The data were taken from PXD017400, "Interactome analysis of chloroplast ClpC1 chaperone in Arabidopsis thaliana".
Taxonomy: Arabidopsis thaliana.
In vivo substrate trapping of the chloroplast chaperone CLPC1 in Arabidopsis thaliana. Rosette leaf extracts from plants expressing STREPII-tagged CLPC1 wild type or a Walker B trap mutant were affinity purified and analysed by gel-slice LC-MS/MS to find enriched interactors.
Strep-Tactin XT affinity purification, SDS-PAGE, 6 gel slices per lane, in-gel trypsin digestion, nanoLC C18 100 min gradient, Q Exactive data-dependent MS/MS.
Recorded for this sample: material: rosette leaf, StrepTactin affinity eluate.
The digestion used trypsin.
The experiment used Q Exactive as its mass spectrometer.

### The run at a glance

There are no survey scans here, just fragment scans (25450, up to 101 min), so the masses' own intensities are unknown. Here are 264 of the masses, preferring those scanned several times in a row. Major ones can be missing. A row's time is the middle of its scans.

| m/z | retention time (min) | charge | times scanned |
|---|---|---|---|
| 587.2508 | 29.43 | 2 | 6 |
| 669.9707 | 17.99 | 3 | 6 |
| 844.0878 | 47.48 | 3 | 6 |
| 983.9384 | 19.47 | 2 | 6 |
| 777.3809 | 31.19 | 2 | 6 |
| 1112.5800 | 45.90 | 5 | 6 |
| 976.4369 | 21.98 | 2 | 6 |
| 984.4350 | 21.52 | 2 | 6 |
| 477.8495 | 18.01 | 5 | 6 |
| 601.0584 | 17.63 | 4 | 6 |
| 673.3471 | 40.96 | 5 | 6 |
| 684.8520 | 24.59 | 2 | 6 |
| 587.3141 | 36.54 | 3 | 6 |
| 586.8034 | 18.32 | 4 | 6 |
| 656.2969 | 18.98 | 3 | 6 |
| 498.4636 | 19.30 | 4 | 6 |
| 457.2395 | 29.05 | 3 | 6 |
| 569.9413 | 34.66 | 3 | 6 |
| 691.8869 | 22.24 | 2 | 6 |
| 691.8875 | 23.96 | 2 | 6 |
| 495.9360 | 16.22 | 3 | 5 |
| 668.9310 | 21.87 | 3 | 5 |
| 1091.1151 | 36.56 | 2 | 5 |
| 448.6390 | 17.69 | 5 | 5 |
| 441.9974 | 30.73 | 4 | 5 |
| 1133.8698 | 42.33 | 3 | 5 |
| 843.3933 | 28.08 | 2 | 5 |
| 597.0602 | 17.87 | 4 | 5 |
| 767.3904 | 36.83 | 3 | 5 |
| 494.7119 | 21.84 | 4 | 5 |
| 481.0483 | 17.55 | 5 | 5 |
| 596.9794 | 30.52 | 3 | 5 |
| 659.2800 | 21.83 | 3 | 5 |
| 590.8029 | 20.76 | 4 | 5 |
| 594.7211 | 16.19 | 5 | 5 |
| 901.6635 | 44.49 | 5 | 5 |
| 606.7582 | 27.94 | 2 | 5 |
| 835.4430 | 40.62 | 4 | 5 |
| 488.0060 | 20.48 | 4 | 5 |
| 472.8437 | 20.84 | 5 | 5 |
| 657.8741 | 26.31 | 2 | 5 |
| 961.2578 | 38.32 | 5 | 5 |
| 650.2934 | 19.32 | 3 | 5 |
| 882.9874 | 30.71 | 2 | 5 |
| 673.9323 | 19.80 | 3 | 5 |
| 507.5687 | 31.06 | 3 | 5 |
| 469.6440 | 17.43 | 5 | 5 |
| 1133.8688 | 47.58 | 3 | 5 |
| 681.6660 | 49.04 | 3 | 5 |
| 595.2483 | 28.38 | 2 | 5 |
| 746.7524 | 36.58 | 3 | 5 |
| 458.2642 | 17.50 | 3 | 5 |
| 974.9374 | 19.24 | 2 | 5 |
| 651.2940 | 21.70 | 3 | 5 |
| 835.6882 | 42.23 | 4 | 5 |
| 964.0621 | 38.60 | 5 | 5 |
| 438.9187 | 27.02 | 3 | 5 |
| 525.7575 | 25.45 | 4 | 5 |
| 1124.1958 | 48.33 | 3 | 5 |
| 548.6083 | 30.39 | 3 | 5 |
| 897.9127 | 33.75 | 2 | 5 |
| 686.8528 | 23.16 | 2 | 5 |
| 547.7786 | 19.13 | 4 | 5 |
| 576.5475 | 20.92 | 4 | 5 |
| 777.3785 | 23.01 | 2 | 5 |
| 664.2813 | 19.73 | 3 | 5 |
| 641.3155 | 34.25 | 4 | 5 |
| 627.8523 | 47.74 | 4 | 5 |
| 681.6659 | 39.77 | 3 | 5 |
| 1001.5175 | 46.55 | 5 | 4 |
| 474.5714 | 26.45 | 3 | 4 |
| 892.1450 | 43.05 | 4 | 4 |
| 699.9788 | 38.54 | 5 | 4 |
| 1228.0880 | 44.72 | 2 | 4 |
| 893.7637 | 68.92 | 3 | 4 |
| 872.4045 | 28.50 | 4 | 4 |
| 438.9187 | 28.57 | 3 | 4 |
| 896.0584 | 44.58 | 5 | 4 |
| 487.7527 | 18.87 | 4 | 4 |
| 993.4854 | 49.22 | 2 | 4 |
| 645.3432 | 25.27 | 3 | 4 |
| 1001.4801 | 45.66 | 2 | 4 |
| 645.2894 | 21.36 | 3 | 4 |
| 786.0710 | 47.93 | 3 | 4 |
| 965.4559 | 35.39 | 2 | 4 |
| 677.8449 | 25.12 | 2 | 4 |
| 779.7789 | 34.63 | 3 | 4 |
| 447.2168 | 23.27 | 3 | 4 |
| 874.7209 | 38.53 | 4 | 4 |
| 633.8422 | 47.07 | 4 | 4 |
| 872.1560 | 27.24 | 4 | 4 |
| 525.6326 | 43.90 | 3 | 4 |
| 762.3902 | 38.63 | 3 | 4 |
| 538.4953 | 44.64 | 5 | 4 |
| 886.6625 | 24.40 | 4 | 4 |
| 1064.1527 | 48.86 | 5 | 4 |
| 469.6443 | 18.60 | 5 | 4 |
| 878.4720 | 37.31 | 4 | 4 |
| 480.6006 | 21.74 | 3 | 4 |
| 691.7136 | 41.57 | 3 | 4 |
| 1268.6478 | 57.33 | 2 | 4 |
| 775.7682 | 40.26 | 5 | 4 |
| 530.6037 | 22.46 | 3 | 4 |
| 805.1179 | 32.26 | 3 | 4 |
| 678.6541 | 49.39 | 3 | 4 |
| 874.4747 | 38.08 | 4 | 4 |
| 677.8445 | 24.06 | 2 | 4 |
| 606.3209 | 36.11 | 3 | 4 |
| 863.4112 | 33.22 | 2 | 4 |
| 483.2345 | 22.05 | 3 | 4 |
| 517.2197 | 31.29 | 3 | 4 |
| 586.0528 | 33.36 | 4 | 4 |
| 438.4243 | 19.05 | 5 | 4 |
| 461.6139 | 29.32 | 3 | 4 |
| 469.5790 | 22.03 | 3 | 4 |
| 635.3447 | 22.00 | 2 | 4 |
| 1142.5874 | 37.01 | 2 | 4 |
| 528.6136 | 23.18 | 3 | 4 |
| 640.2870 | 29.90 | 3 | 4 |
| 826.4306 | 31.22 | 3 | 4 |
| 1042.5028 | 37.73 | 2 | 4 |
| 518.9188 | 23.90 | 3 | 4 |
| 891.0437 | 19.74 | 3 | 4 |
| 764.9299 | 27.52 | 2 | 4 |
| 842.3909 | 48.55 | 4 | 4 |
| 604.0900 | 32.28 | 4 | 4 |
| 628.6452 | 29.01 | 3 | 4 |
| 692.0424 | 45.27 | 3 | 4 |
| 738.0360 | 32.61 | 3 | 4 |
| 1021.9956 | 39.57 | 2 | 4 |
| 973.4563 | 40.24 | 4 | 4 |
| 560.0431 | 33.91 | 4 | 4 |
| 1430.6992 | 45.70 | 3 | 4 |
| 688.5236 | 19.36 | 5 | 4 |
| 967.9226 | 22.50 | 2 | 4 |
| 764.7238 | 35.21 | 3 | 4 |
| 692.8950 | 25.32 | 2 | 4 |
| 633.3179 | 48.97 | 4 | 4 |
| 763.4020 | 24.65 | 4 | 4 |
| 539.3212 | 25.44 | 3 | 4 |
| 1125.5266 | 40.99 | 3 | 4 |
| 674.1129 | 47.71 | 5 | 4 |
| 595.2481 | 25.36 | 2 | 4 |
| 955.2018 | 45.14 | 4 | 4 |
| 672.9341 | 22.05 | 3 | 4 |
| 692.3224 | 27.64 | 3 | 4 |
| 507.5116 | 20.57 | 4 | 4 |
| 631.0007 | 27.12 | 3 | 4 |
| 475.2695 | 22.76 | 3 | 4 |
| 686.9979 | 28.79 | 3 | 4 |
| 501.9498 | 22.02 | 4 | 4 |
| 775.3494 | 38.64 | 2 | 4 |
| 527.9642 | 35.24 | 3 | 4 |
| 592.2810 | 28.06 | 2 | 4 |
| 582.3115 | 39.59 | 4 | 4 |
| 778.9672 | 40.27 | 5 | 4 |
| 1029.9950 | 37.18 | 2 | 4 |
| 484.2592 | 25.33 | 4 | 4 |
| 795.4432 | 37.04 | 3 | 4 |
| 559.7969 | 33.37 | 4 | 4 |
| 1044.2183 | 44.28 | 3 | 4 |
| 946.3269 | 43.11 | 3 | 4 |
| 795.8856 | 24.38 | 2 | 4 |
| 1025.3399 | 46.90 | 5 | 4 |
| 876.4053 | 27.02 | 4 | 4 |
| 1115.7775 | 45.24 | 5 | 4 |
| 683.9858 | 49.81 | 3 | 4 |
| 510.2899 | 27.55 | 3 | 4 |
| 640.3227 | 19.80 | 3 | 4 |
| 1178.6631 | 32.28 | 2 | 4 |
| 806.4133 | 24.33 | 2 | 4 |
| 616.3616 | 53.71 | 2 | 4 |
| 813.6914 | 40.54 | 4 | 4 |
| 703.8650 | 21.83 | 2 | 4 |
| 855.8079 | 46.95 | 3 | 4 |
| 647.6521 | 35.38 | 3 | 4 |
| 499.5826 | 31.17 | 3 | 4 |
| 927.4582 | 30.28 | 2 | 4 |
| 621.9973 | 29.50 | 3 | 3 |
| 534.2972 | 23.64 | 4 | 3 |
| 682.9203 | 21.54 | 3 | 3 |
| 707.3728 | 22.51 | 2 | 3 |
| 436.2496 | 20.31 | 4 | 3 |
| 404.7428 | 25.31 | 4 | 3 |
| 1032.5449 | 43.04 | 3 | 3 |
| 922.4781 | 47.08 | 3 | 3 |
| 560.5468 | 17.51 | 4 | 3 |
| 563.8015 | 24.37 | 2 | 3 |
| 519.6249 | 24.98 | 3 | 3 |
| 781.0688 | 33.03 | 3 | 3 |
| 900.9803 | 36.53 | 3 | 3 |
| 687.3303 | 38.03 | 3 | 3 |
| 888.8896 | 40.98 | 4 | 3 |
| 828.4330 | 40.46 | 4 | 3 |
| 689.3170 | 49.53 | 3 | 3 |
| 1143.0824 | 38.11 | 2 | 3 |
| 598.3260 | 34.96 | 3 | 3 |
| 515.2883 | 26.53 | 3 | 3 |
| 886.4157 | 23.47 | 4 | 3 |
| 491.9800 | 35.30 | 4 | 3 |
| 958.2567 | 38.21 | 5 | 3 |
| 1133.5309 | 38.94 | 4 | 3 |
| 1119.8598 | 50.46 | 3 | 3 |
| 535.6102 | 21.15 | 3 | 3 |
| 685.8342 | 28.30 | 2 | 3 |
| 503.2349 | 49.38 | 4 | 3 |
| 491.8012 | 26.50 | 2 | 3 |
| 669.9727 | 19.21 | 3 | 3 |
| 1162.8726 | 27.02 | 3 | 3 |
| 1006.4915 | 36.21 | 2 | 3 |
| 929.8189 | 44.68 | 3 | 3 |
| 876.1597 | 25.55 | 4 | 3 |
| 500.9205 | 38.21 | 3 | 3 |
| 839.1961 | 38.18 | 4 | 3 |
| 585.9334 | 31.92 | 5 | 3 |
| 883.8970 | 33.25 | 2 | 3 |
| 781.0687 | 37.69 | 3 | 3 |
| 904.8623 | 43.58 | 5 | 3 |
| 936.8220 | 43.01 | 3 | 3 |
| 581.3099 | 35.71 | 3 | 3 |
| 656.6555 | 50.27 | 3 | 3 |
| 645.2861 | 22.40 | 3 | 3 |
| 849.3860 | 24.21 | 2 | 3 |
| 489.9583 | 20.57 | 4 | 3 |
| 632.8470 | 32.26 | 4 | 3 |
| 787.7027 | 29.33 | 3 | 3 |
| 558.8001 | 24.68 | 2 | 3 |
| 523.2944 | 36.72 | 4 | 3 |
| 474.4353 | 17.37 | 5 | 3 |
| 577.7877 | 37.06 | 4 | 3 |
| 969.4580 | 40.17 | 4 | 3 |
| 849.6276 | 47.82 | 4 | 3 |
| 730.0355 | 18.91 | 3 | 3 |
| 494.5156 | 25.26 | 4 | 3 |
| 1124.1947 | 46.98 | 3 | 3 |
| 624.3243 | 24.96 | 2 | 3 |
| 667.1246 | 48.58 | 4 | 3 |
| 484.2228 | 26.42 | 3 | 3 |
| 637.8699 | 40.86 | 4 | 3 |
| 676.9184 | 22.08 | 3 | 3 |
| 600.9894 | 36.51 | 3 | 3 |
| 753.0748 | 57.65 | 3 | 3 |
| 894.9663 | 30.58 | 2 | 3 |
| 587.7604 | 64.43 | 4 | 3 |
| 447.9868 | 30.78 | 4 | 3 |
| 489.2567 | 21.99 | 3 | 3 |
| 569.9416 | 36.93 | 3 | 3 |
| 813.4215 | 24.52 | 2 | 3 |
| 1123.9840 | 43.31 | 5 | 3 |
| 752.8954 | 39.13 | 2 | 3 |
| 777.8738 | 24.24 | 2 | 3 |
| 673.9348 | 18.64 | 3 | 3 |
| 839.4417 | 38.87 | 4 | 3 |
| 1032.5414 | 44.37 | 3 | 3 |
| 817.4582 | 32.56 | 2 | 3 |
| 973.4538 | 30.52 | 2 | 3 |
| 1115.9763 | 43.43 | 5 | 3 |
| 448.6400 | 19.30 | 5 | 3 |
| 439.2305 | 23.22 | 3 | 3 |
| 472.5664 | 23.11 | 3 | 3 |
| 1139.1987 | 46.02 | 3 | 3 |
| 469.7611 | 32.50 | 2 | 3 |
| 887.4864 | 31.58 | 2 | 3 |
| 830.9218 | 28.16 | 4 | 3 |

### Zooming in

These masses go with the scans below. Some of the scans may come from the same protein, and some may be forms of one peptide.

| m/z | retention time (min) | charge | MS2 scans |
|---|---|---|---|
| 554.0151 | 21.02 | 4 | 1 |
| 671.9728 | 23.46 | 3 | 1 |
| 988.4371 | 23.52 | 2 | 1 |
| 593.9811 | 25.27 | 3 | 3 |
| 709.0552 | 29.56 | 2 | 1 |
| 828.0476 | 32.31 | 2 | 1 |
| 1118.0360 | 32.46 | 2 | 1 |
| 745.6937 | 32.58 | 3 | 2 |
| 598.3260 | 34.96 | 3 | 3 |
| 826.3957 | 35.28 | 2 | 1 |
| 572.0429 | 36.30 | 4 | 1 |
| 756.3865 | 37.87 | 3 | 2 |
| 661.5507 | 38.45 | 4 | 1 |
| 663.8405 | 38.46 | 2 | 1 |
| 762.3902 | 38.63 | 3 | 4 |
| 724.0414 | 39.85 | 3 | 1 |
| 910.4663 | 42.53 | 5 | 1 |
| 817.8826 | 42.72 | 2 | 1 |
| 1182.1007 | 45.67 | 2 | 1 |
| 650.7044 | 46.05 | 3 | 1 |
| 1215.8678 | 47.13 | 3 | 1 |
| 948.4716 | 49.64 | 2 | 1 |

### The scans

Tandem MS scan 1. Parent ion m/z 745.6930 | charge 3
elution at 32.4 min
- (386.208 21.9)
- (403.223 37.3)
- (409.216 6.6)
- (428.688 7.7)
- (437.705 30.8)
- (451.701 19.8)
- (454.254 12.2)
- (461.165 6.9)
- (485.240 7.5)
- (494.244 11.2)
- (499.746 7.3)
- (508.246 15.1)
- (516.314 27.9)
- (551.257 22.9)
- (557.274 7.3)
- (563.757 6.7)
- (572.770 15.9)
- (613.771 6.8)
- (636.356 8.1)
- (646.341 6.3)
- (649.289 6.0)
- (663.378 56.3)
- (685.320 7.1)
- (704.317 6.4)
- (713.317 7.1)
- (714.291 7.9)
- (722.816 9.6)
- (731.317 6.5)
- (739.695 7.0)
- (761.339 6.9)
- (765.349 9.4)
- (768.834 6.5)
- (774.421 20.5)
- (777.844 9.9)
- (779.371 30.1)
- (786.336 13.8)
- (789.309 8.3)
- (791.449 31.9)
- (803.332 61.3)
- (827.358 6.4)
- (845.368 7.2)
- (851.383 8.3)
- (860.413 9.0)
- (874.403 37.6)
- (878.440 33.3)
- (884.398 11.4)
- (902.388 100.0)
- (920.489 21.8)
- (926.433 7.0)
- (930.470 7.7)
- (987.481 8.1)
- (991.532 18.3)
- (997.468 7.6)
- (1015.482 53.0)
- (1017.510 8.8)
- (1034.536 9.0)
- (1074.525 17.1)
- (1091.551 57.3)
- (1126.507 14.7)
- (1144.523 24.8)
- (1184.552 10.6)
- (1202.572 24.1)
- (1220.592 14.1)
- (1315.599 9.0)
Putative IDs:
1. LGEHNIDVLEGNEQFINAAK plus an aluminium ion in place of three protons (+23.958 Da), site not determined | 90%
Peak labels:
403.223,y4+
516.314,y5+
663.378,y6+
791.449,y7+
920.489,y8+
1034.536,y9+
1091.551,y10+
1220.592,y11+
551.257,b5+
803.332,b7+
902.388,b8+
451.701,b8++
1015.482,b9+
508.246,b9++
1144.523,b10+
572.770,b10++
1315.599,b12+
722.816,b13++
386.208,y4-NH3+
774.421,y7-NH3+
1017.510,y9-NH3+
1074.525,y10-NH3+
1202.572,y11-H2O+
646.341,b6-H2O+
884.398,b8-H2O+
997.468,b9-H2O+
1126.507,b10-H2O+
563.757,b10-H2O++
649.289,b12-H2O++
714.291,b13-NH3++
777.844,b14-H2O++
851.383,b15-H2O++
874.403,a8+
987.481,a9+
739.695,parent-H2O+++

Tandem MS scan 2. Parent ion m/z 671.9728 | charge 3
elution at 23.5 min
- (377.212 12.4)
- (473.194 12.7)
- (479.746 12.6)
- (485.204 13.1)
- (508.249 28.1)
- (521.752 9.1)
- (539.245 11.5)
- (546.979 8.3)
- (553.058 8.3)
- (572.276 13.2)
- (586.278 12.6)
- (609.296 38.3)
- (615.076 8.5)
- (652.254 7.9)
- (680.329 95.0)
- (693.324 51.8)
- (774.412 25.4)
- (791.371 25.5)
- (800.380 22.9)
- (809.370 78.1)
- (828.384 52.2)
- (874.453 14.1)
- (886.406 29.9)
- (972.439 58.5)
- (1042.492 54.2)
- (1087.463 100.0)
Putative IDs:
1. NQLDKNDVDYEATMETK | 99%
Peak labels:
508.249,y4+
609.296,y5+
680.329,y6+
809.370,y7+
972.439,y8+
1087.463,y9+
886.406,y15++
828.384,b7+
1042.492,b9+
521.752,b9++
791.371,y7-H2O+

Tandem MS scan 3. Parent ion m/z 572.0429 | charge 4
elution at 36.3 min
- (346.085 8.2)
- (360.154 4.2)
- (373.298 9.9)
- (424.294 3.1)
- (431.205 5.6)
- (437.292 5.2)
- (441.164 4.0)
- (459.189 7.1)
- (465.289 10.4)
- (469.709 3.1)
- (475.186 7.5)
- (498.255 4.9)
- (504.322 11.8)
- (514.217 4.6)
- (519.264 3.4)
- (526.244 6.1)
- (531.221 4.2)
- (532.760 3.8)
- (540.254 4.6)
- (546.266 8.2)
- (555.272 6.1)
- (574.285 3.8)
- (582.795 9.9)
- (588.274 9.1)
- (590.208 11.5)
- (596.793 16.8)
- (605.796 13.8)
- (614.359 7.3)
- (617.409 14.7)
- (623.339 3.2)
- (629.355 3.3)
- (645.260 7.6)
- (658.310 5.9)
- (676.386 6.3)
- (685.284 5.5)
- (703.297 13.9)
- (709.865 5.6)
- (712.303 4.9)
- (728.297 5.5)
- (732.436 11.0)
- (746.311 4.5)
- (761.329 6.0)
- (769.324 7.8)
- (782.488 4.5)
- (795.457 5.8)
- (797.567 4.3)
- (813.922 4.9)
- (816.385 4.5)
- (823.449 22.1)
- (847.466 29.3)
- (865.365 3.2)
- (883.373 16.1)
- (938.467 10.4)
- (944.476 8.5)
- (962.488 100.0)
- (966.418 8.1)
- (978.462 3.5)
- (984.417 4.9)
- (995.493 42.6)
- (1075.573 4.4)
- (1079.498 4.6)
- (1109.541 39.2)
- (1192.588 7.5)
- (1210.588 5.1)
Putative IDs:
1. VEESSMPVLHTLDIRDC[+57.0215]RK | 60%
Peak labels:
847.466,y6+
962.488,y7+
1075.573,y8+
1109.541,b10+
555.272,b10++
1210.588,b11+
605.796,b11++
944.476,y7-H2O+
514.217,b5-H2O+
645.260,b6-H2O+
546.266,b10-H2O++
1192.588,b11-H2O+
596.793,b11-H2O++
588.274,int(RDC[+57.0215]R)

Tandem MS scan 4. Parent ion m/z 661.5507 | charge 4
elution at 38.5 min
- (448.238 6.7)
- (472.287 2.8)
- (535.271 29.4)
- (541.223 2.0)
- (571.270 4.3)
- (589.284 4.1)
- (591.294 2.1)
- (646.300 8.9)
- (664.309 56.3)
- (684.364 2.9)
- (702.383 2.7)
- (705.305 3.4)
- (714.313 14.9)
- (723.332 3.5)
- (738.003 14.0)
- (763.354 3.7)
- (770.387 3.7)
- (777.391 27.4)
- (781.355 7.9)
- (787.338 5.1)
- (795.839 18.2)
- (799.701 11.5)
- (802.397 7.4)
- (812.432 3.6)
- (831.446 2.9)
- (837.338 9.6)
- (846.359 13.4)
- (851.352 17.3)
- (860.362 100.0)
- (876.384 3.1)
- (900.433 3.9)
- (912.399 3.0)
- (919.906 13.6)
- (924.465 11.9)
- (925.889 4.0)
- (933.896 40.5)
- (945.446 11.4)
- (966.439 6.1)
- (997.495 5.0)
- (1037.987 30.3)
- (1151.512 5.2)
Putative IDs:
1. DMANHGQSGERPFYEFLESC[+57.0215]LR | 99%
Peak labels:
448.238,y3+
535.271,y4+
664.309,y5+
777.391,y6+
924.465,y7+
945.446,y15++
1037.987,y17++
738.003,y18+++
799.701,y20+++
714.313,b13++
795.839,b14++
860.362,b15++
933.896,b16++
646.300,y5-H2O+
705.305,b13-H2O++
787.338,b14-NH3++
851.352,b15-H2O++

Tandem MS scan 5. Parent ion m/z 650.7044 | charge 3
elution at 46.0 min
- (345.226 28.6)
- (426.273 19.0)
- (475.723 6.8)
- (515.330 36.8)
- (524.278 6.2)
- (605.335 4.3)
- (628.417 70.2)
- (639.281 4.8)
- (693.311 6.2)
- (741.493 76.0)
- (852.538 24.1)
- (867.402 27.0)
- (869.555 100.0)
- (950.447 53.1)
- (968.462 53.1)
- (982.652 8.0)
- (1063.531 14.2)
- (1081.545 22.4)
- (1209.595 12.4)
Putative IDs:
1. VLEDQMFKFALLIGLGR | 90%
Peak labels:
345.226,y3+
515.330,y5+
628.417,y6+
741.493,y7+
1209.595,b10+

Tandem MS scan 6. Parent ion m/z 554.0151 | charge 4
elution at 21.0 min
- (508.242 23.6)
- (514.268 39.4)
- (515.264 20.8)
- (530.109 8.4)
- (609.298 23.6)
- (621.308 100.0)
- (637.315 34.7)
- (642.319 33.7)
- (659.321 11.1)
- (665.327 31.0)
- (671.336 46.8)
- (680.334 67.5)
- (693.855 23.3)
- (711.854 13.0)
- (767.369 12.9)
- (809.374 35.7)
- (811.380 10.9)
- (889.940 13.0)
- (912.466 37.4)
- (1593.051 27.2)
Compared with scan 2, this peptide measures about 199.13 Da heavier. The peaks in common include that scan's y4+, y5+, y6+ and y7+. Shifted by that mass, divided by the ion's charge: that scan's b9++ to 621.308 (b11++ here).
Putative IDs:
1. AKNQLDKNDVDYEATMETK | 90%
Peak labels:
508.242,y4+
609.298,y5+
680.334,y6+
809.374,y7+
514.268,b9++
621.308,b11++
767.369,b13++
693.855,b12-H2O++

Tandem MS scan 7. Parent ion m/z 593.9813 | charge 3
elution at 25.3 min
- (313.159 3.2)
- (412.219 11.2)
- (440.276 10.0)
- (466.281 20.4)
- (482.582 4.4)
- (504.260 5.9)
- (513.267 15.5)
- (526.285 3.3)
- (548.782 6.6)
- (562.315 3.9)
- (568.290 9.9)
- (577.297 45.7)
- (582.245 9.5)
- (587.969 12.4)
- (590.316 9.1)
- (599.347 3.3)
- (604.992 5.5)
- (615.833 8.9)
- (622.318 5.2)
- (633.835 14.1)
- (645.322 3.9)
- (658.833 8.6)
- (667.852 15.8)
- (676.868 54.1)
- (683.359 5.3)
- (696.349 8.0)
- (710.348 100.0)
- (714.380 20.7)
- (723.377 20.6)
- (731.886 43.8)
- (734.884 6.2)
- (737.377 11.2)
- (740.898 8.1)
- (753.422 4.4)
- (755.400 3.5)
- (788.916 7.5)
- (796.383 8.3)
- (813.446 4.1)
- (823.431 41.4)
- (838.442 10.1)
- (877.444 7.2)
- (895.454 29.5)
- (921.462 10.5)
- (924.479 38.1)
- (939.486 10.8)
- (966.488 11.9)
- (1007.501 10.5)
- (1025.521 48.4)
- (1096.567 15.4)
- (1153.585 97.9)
Putative IDs:
1. SSKLPSNVAGTFSGVAEK as its M+1 isotope | 80%
Peak labels:
590.316,y6+
737.377,y7+
838.442,y8+
895.454,y9+
966.488,y10+
714.380,b7+
813.446,b8+
877.444,y9-H2O+
924.479,b10-NH3+
1025.521,b11-NH3+
513.267,b11-NH3++
658.833,b14-NH3++
587.969,parent-NH3+++
412.219,int(LPSN)

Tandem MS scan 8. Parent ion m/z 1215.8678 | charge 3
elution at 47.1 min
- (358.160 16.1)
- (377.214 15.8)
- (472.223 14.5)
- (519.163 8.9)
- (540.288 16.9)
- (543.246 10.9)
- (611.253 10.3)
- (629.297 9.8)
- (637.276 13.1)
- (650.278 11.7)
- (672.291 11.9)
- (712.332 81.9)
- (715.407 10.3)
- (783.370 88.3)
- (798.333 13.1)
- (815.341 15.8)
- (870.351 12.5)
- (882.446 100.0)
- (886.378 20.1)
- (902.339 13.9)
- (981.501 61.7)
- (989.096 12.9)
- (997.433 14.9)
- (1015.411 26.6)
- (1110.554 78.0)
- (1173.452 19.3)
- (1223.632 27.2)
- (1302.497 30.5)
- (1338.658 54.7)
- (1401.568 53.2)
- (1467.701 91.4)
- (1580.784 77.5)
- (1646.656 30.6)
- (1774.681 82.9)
Putative IDs:
1. EVDPSTGEAEDDGVEDEYQLEDLEVVAGDYMVK | 99%
Peak labels:
540.288,y4+
712.332,y6+
783.370,y7+
882.446,y8+
981.501,y9+
1110.554,y10+
1223.632,y11+
1338.658,y12+
1467.701,y13+
1580.784,y14+
815.341,b8+
886.378,b9+
1015.411,b10+
1302.497,b13+
1401.568,b14+
1774.681,b17+
358.160,int(LED)

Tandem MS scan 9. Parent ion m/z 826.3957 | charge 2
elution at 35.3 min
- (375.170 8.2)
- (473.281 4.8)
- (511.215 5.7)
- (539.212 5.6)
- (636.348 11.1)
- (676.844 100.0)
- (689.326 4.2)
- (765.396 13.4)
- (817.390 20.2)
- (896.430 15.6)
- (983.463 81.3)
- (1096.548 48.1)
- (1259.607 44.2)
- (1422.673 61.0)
Putative IDs:
1. QTYYLSMEYLQGR | 99%
Peak labels:
473.281,y4+
636.348,y5+
765.396,y6+
896.430,y7+
983.463,y8+
1096.548,y9+
1259.607,y10+
1422.673,y11+
375.170,b3-H2O+
539.212,b4-NH3+
817.390,parent-H2O++

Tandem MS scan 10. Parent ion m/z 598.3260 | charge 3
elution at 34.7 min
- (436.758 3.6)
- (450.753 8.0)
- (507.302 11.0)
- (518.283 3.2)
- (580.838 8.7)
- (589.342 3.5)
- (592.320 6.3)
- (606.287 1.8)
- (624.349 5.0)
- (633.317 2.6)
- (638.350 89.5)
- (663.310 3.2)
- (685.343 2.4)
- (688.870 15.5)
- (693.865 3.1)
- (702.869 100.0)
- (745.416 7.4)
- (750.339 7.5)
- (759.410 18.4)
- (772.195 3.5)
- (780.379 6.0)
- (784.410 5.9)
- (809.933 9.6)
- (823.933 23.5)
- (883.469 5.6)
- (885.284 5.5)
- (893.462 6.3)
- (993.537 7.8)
Putative IDs:
1. RRPYS[+27.9949]VILFDEIEK | 50%
2. [+27.9949]-RRPYSVILFDEIEK | 20%
The fragments leave the site open.
Peak labels under the best match:
518.283,y4+
633.317,y5+
780.379,y6+
893.462,y7+
450.753,b7++
507.302,b8++
580.838,b9++
638.350,b10++
702.869,b11++
759.410,b12++
823.933,b13++
809.933,y13-H2O++
693.865,b11-H2O++
592.320,parent-H2O+++

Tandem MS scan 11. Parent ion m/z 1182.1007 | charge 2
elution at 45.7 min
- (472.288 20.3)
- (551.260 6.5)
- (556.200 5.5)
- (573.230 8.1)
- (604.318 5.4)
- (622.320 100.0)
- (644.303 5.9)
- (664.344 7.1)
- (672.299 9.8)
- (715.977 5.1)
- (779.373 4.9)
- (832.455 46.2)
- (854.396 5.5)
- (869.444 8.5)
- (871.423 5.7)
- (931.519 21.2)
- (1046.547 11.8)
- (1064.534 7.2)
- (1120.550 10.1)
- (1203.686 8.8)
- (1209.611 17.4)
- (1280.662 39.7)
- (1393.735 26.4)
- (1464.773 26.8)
Putative IDs:
1. WVDGDVVQALAYDVPIPGYGTK | 90%
Peak labels:
622.320,y6+
832.455,y8+
931.519,y9+
1046.547,y10+
1209.611,y11+
1280.662,y12+
1393.735,y13+
1464.773,y14+
573.230,b5+
672.299,b6+
644.303,a6+

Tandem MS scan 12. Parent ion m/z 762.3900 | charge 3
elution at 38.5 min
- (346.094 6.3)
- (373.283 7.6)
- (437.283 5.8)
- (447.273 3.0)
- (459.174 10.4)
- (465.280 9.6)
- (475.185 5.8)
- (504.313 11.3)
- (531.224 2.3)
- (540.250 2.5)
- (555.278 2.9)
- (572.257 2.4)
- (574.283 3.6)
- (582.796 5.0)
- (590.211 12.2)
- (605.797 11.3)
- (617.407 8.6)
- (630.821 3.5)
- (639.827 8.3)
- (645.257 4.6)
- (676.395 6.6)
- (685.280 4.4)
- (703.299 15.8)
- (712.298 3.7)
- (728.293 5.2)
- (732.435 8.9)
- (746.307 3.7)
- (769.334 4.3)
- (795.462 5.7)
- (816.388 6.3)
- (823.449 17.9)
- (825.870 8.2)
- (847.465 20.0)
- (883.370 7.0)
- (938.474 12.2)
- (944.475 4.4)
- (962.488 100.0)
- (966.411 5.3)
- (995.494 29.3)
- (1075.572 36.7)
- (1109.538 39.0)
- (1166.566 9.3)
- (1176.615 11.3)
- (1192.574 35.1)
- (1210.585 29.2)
Putative IDs:
1. VEESSMPVLHTLDIRDC[+57.0215]RK | 35%
Peak labels:
847.465,y6+
962.488,y7+
1075.572,y8+
1176.615,y9+
1109.538,b10+
555.278,b10++
1210.585,b11+
605.797,b11++
944.475,y7-H2O+
645.257,b6-H2O+
1192.574,b11-H2O+
447.273,int(PVLH)

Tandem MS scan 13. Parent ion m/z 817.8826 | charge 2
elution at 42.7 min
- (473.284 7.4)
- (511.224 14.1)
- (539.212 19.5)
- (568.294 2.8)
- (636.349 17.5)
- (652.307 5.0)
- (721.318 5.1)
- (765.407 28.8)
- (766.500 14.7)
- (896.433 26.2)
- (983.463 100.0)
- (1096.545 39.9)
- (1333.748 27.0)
Compared with scan 9, this peptide measures about 17.03 Da lighter. Recurring here: scan 9's y4+, y5+, y7+, y8+ and y9+.
Putative IDs:
1. [-17.0265]-QTYYLSMEYLQGR | 90%
Peak labels:
473.284,y4+
636.349,y5+
896.433,y7+
983.463,y8+
1096.545,y9+
539.212,b4+
652.307,b5+
721.318,b6-H2O+

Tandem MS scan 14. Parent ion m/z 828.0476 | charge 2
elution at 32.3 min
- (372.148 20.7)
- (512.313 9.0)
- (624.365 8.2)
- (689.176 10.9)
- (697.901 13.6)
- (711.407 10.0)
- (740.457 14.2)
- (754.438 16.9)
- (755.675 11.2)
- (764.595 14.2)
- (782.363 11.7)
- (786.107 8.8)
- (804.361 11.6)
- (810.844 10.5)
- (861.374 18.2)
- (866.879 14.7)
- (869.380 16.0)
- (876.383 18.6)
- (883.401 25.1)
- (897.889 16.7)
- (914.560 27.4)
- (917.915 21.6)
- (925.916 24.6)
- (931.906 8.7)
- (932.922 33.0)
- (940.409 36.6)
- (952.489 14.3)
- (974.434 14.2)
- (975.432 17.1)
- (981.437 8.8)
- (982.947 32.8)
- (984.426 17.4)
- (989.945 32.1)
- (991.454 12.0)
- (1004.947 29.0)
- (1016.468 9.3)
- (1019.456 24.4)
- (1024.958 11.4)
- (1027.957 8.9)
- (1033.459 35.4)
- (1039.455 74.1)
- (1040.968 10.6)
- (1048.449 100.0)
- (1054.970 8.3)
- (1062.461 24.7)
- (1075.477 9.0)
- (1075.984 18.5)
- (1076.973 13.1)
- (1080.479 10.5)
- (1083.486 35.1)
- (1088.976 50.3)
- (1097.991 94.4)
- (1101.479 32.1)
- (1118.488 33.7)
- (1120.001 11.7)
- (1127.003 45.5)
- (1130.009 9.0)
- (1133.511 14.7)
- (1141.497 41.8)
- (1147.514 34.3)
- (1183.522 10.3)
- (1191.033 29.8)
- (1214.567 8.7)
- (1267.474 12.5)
Putative IDs: not identified

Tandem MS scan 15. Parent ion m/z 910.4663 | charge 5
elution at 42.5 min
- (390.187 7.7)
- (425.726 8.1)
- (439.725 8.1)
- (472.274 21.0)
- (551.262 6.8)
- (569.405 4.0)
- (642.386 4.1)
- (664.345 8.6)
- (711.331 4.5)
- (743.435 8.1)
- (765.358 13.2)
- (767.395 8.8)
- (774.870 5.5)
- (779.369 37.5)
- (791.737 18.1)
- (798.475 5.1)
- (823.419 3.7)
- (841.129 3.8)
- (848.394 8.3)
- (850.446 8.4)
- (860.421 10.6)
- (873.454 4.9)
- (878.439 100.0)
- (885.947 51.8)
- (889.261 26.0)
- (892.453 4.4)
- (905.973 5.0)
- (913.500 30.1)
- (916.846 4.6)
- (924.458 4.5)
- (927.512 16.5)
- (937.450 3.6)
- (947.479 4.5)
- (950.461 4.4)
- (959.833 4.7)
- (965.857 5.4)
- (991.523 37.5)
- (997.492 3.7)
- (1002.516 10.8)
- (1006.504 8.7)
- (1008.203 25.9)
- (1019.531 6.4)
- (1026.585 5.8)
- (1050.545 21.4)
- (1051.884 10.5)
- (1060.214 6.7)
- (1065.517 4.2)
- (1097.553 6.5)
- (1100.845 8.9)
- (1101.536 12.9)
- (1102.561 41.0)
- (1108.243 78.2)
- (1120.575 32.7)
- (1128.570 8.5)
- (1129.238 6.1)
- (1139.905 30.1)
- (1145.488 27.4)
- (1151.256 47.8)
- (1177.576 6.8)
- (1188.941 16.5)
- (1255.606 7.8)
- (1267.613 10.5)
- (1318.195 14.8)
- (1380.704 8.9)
Putative IDs:
1. LGEHNIDVLEGNEQFINAAKIITH[+57.0215]PNFNGNTLDNDIM[+15.9949]LIK | 10%
2. LGEHNIDVLEGNEQFINAAKIITHPNFNGNTLDND[+57.0215]IM[+15.9949]LIK | 10%
3. LGEHNIDVLEGNEQFINAAKIITHPNFNGNTLD[+57.0215]NDIM[+15.9949]LIK | 10%
The fragments leave the site open.
Peak labels under the best match:
1065.517,y18++
551.262,b5+
664.345,b6+
779.369,b7+
390.187,b7++
878.439,b8+
439.725,b8++
991.523,b9+
1120.575,b10+
1177.576,b11+
774.870,b14++
848.394,b15++
997.492,b18++
1267.613,b34+++
569.405,y5-CH4SO+
798.475,y7-CH4SO+
913.500,y8-CH4SO+
1026.585,y9-CH4SO+
860.421,b8-H2O+
1102.561,b10-H2O+
850.446,a8+

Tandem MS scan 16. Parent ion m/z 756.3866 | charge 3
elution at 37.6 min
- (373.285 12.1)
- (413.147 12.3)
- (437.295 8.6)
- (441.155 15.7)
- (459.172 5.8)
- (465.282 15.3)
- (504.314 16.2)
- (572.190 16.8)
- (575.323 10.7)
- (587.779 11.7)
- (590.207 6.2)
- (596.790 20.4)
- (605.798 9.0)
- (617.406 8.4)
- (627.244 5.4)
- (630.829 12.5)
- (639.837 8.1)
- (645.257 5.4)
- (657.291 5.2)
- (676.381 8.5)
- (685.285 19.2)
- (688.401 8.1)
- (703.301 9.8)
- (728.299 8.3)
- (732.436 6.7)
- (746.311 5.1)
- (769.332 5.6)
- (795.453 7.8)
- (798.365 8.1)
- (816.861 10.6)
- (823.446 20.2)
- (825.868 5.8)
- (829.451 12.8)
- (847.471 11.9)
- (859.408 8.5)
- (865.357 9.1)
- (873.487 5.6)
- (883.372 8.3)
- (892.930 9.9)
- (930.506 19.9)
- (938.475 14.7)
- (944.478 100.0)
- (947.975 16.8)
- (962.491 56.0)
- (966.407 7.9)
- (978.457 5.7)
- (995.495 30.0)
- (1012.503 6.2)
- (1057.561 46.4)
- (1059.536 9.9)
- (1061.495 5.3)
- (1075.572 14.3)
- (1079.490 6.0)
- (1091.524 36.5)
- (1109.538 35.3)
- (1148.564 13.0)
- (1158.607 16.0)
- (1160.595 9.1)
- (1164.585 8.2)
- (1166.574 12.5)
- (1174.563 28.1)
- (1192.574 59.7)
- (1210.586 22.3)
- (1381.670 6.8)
Putative IDs: no confident match

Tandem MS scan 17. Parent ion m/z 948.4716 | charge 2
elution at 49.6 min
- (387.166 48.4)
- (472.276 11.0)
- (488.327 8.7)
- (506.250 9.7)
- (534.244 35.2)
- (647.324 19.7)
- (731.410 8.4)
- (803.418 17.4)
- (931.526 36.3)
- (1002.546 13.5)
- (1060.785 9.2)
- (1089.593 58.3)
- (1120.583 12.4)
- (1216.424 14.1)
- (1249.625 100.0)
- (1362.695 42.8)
Putative IDs:
1. [-17.0265]-QQFFLC[+57.0215]SASLQDIISR | 99%
Peak labels:
488.327,y4+
731.410,y6+
931.526,y8+
1002.546,y9+
1089.593,y10+
1249.625,y11+
1362.695,y12+
387.166,b3+
534.244,b4+
647.324,b5+

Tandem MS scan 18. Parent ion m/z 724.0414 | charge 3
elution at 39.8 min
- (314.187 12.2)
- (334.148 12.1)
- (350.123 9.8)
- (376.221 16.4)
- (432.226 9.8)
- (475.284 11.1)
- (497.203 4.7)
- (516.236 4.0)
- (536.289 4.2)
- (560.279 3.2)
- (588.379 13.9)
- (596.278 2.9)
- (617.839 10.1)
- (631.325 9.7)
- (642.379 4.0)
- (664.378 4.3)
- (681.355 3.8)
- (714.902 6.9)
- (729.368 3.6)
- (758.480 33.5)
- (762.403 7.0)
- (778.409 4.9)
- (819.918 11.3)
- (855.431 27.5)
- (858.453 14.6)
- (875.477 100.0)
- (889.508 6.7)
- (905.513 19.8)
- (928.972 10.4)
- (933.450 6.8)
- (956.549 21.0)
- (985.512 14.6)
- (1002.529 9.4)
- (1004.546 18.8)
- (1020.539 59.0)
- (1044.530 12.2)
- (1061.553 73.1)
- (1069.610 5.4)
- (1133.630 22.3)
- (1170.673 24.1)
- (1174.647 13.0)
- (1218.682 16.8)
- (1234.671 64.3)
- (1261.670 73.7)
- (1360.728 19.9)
Putative IDs:
1. AELFADYVSIWPNKFQNK | 99%
Peak labels:
664.378,y5+
875.477,y7+
1061.553,y8+
1174.647,y9+
1261.670,y10+
1360.728,y11+
762.403,y12++
819.918,y13++
855.431,y14++
928.972,y15++
985.512,y16++
858.453,y7-NH3+
1044.530,y8-NH3+
497.203,int(FADY)
729.368,int(PNKFQN)
Probably mixed in: VITLDM[+15.9949]GLLVAGTK (2+, m/z 723.92): y4+ 376.221, y8+ 758.480, y9+ 905.513, y10+ 1020.539, y11+ 1133.630, y12+ 1234.671

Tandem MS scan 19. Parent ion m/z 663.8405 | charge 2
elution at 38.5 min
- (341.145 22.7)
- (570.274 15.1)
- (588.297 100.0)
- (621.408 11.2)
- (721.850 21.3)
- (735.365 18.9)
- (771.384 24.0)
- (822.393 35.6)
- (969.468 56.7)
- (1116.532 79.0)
Putative IDs:
1. PLFFSFPQDTK | 99%
Peak labels:
588.297,y5+
735.365,y6+
822.393,y7+
969.468,y8+
1116.532,y9+
341.145,int(PQD)

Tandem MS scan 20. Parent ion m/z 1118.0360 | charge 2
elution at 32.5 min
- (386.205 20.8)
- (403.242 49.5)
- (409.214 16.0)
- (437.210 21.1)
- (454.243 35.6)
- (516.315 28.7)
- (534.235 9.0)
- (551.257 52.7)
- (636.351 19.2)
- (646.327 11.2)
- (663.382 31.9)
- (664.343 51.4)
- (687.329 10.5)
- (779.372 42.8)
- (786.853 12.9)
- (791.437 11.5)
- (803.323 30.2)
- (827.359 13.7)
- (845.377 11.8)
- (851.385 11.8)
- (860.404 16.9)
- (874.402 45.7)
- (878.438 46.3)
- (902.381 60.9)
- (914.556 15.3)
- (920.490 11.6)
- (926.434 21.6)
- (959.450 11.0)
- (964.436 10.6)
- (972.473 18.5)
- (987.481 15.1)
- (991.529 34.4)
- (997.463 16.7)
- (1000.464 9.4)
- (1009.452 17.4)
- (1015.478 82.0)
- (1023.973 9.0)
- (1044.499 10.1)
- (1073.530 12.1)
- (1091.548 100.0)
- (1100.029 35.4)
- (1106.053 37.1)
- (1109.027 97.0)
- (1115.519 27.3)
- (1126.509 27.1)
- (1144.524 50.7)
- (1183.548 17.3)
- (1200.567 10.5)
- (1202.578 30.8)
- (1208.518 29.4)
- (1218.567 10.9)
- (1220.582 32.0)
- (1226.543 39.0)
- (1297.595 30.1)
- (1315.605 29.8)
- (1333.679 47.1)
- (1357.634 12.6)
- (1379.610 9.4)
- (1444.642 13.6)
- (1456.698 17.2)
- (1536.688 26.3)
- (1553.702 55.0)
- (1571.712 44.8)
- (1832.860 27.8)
Same neutral mass as scan 1, at another charge and at about the same time. A modification may sit on another residue here, which would move the fragments between the two sites. Recurring here: scan 1's b5+, b10+, b12+, y5+, y6+, y7+, y8+ and y10+.
Putative IDs:
1. LGEHNIDVLEGNEQFINAAK, carrying an aluminium ion in place of three protons (+23.958 Da) at an undetermined site | 90%
Peak labels:
516.315,y5+
663.382,y6+
791.437,y7+
920.490,y8+
1091.548,y10+
1357.634,y12+
1456.698,y13+
1571.712,y14+
437.210,b4+
551.257,b5+
664.343,b6+
779.372,b7+
878.438,b8+
991.529,b9+
1144.524,b10+
1315.605,b12+
1444.642,b13+
786.853,b14++
1832.860,b16+
1009.452,b18++
386.205,y4-NH3+
1073.530,y10-H2O+
1226.543,y11-H2O+
1553.702,y14-H2O+
959.450,y17-H2O++
1023.973,y18-H2O++
534.235,b5-NH3+
646.327,b6-H2O+
1126.509,b10-H2O+
1183.548,b11-H2O+
1297.595,b12-H2O+
851.385,b15-H2O++
1000.464,b18-H2O++
636.351,a6+
1109.027,parent-H2O++

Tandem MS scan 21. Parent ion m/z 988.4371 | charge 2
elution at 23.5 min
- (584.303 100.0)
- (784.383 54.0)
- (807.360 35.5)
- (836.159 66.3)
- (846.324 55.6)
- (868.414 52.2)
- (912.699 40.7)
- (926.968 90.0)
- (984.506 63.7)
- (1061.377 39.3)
Putative IDs:
1. SESEEEETASLAEPNEPK | 60%
Peak labels:
584.303,y5+
784.383,y7+
984.506,y9+
1061.377,b10-H2O+

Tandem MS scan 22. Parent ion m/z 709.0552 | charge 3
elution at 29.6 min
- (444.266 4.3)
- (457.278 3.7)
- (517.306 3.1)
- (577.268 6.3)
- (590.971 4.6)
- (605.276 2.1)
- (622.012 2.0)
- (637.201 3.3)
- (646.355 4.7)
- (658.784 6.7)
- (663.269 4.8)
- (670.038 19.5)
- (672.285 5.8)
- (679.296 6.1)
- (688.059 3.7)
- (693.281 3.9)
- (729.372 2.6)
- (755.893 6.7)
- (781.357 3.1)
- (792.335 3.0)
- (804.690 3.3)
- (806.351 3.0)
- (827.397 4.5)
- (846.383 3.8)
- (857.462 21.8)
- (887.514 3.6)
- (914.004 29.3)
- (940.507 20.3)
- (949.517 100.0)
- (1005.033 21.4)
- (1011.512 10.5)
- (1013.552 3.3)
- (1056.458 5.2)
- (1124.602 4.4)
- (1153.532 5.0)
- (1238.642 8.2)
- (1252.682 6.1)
Putative IDs:
1. VQALSERLPEDIKEEIQK | 90%
Peak labels:
517.306,y4+
646.355,y5+
887.514,y7+
444.266,y7++
857.462,y14++
914.004,y15++
949.517,y16++
1013.552,y17++
1238.642,b11+
940.507,y16-H2O++
1005.033,y17-NH3++

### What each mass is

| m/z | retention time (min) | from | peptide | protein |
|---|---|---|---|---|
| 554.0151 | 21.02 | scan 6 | AKNQLDKNDVDYEATMETK | DPE2 |
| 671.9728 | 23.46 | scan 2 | NQLDKNDVDYEATMETK | DPE2 |
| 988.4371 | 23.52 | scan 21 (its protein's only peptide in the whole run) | SESEEEETASLAEPNEPK (uncertain) | ISA2, if the peptide is right (rests on one peptide) |
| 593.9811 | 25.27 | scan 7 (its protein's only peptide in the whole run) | SSKLPSNVAGTFSGVAEK as its M+1 isotope (uncertain) | ISA2, if the peptide is right (rests on one peptide) |
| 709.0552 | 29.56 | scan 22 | VQALSERLPEDIKEEIQK | DPE2 |
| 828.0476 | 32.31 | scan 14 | no label | - |
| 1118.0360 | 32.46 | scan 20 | LGEHNIDVLEGNEQFINAAK and an aluminium ion in place of three protons (+23.958 Da), position not fixed by the fragments | Trypsin (P00761) of Sus scrofa, a contaminant |
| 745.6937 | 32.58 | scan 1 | LGEHNIDVLEGNEQFINAAK with an aluminium ion in place of three protons (+23.958 Da); the site is not settled | Trypsin (P00761) of Sus scrofa, a contaminant |
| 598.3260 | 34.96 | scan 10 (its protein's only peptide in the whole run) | RRPYS[+27.9949]VILFDEIEK (uncertain) | CLPB3, if the peptide is right (rests on one peptide) |
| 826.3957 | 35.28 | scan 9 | QTYYLSMEYLQGR | PHS2 |
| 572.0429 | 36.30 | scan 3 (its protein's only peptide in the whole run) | VEESSMPVLHTLDIRDC[+57.0215]RK (uncertain) | RDL6, if the peptide is right (rests on one peptide) |
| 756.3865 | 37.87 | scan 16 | no label | - |
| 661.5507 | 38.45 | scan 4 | DMANHGQSGERPFYEFLESC[+57.0215]LR | At4g34450 |
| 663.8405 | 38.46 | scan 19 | PLFFSFPQDTK | Maltase (A0A7G2FDZ4) |
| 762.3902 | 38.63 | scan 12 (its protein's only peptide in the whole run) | VEESSMPVLHTLDIRDC[+57.0215]RK (only a guess) | RDL6, if the peptide is right (rests on one peptide) |
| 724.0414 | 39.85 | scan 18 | AELFADYVSIWPNKFQNK | PHS2 |
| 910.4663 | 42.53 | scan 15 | LGEHNIDVLEGNEQFINAAKIITH[+57.0215]PNFNGNTLDNDIM[+15.9949]LIK (only a guess) | Trypsin (P00761) of Sus scrofa, a contaminant, if the peptide is right |
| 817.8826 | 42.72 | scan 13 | [-17.0265]-QTYYLSMEYLQGR | PHS2 |
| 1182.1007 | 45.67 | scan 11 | WVDGDVVQALAYDVPIPGYGTK | PHS2 |
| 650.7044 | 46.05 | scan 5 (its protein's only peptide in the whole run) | VLEDQMFKFALLIGLGR | F21B23.7 (rests on one peptide) |
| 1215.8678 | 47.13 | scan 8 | EVDPSTGEAEDDGVEDEYQLEDLEVVAGDYMVK | At4g34450 |
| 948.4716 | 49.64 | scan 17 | [-17.0265]-QQFFLC[+57.0215]SASLQDIISR | PHS2 |

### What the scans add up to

- Scans 2, 6 and 22: 3 peptides of 4-alpha-glucanotransferase DPE2 (DPE2, Q8RXD9). These scans cover residues 344-380 of its 955 residues.
- Scans 4 and 8: 2 peptides of Coatomer subunit gamma (At4g34450, Q0WW26). These scans cover residues 244-265 and 742-774 of its 886 residues.
- Scans 9, 11, 13, 17 and 18: 4 peptides of Alpha-glucan phosphorylase 2, cytosolic (PHS2, Q9SD76). These scans cover residues 84-96, 219-240, 300-315 and 468-485 of its 841 residues.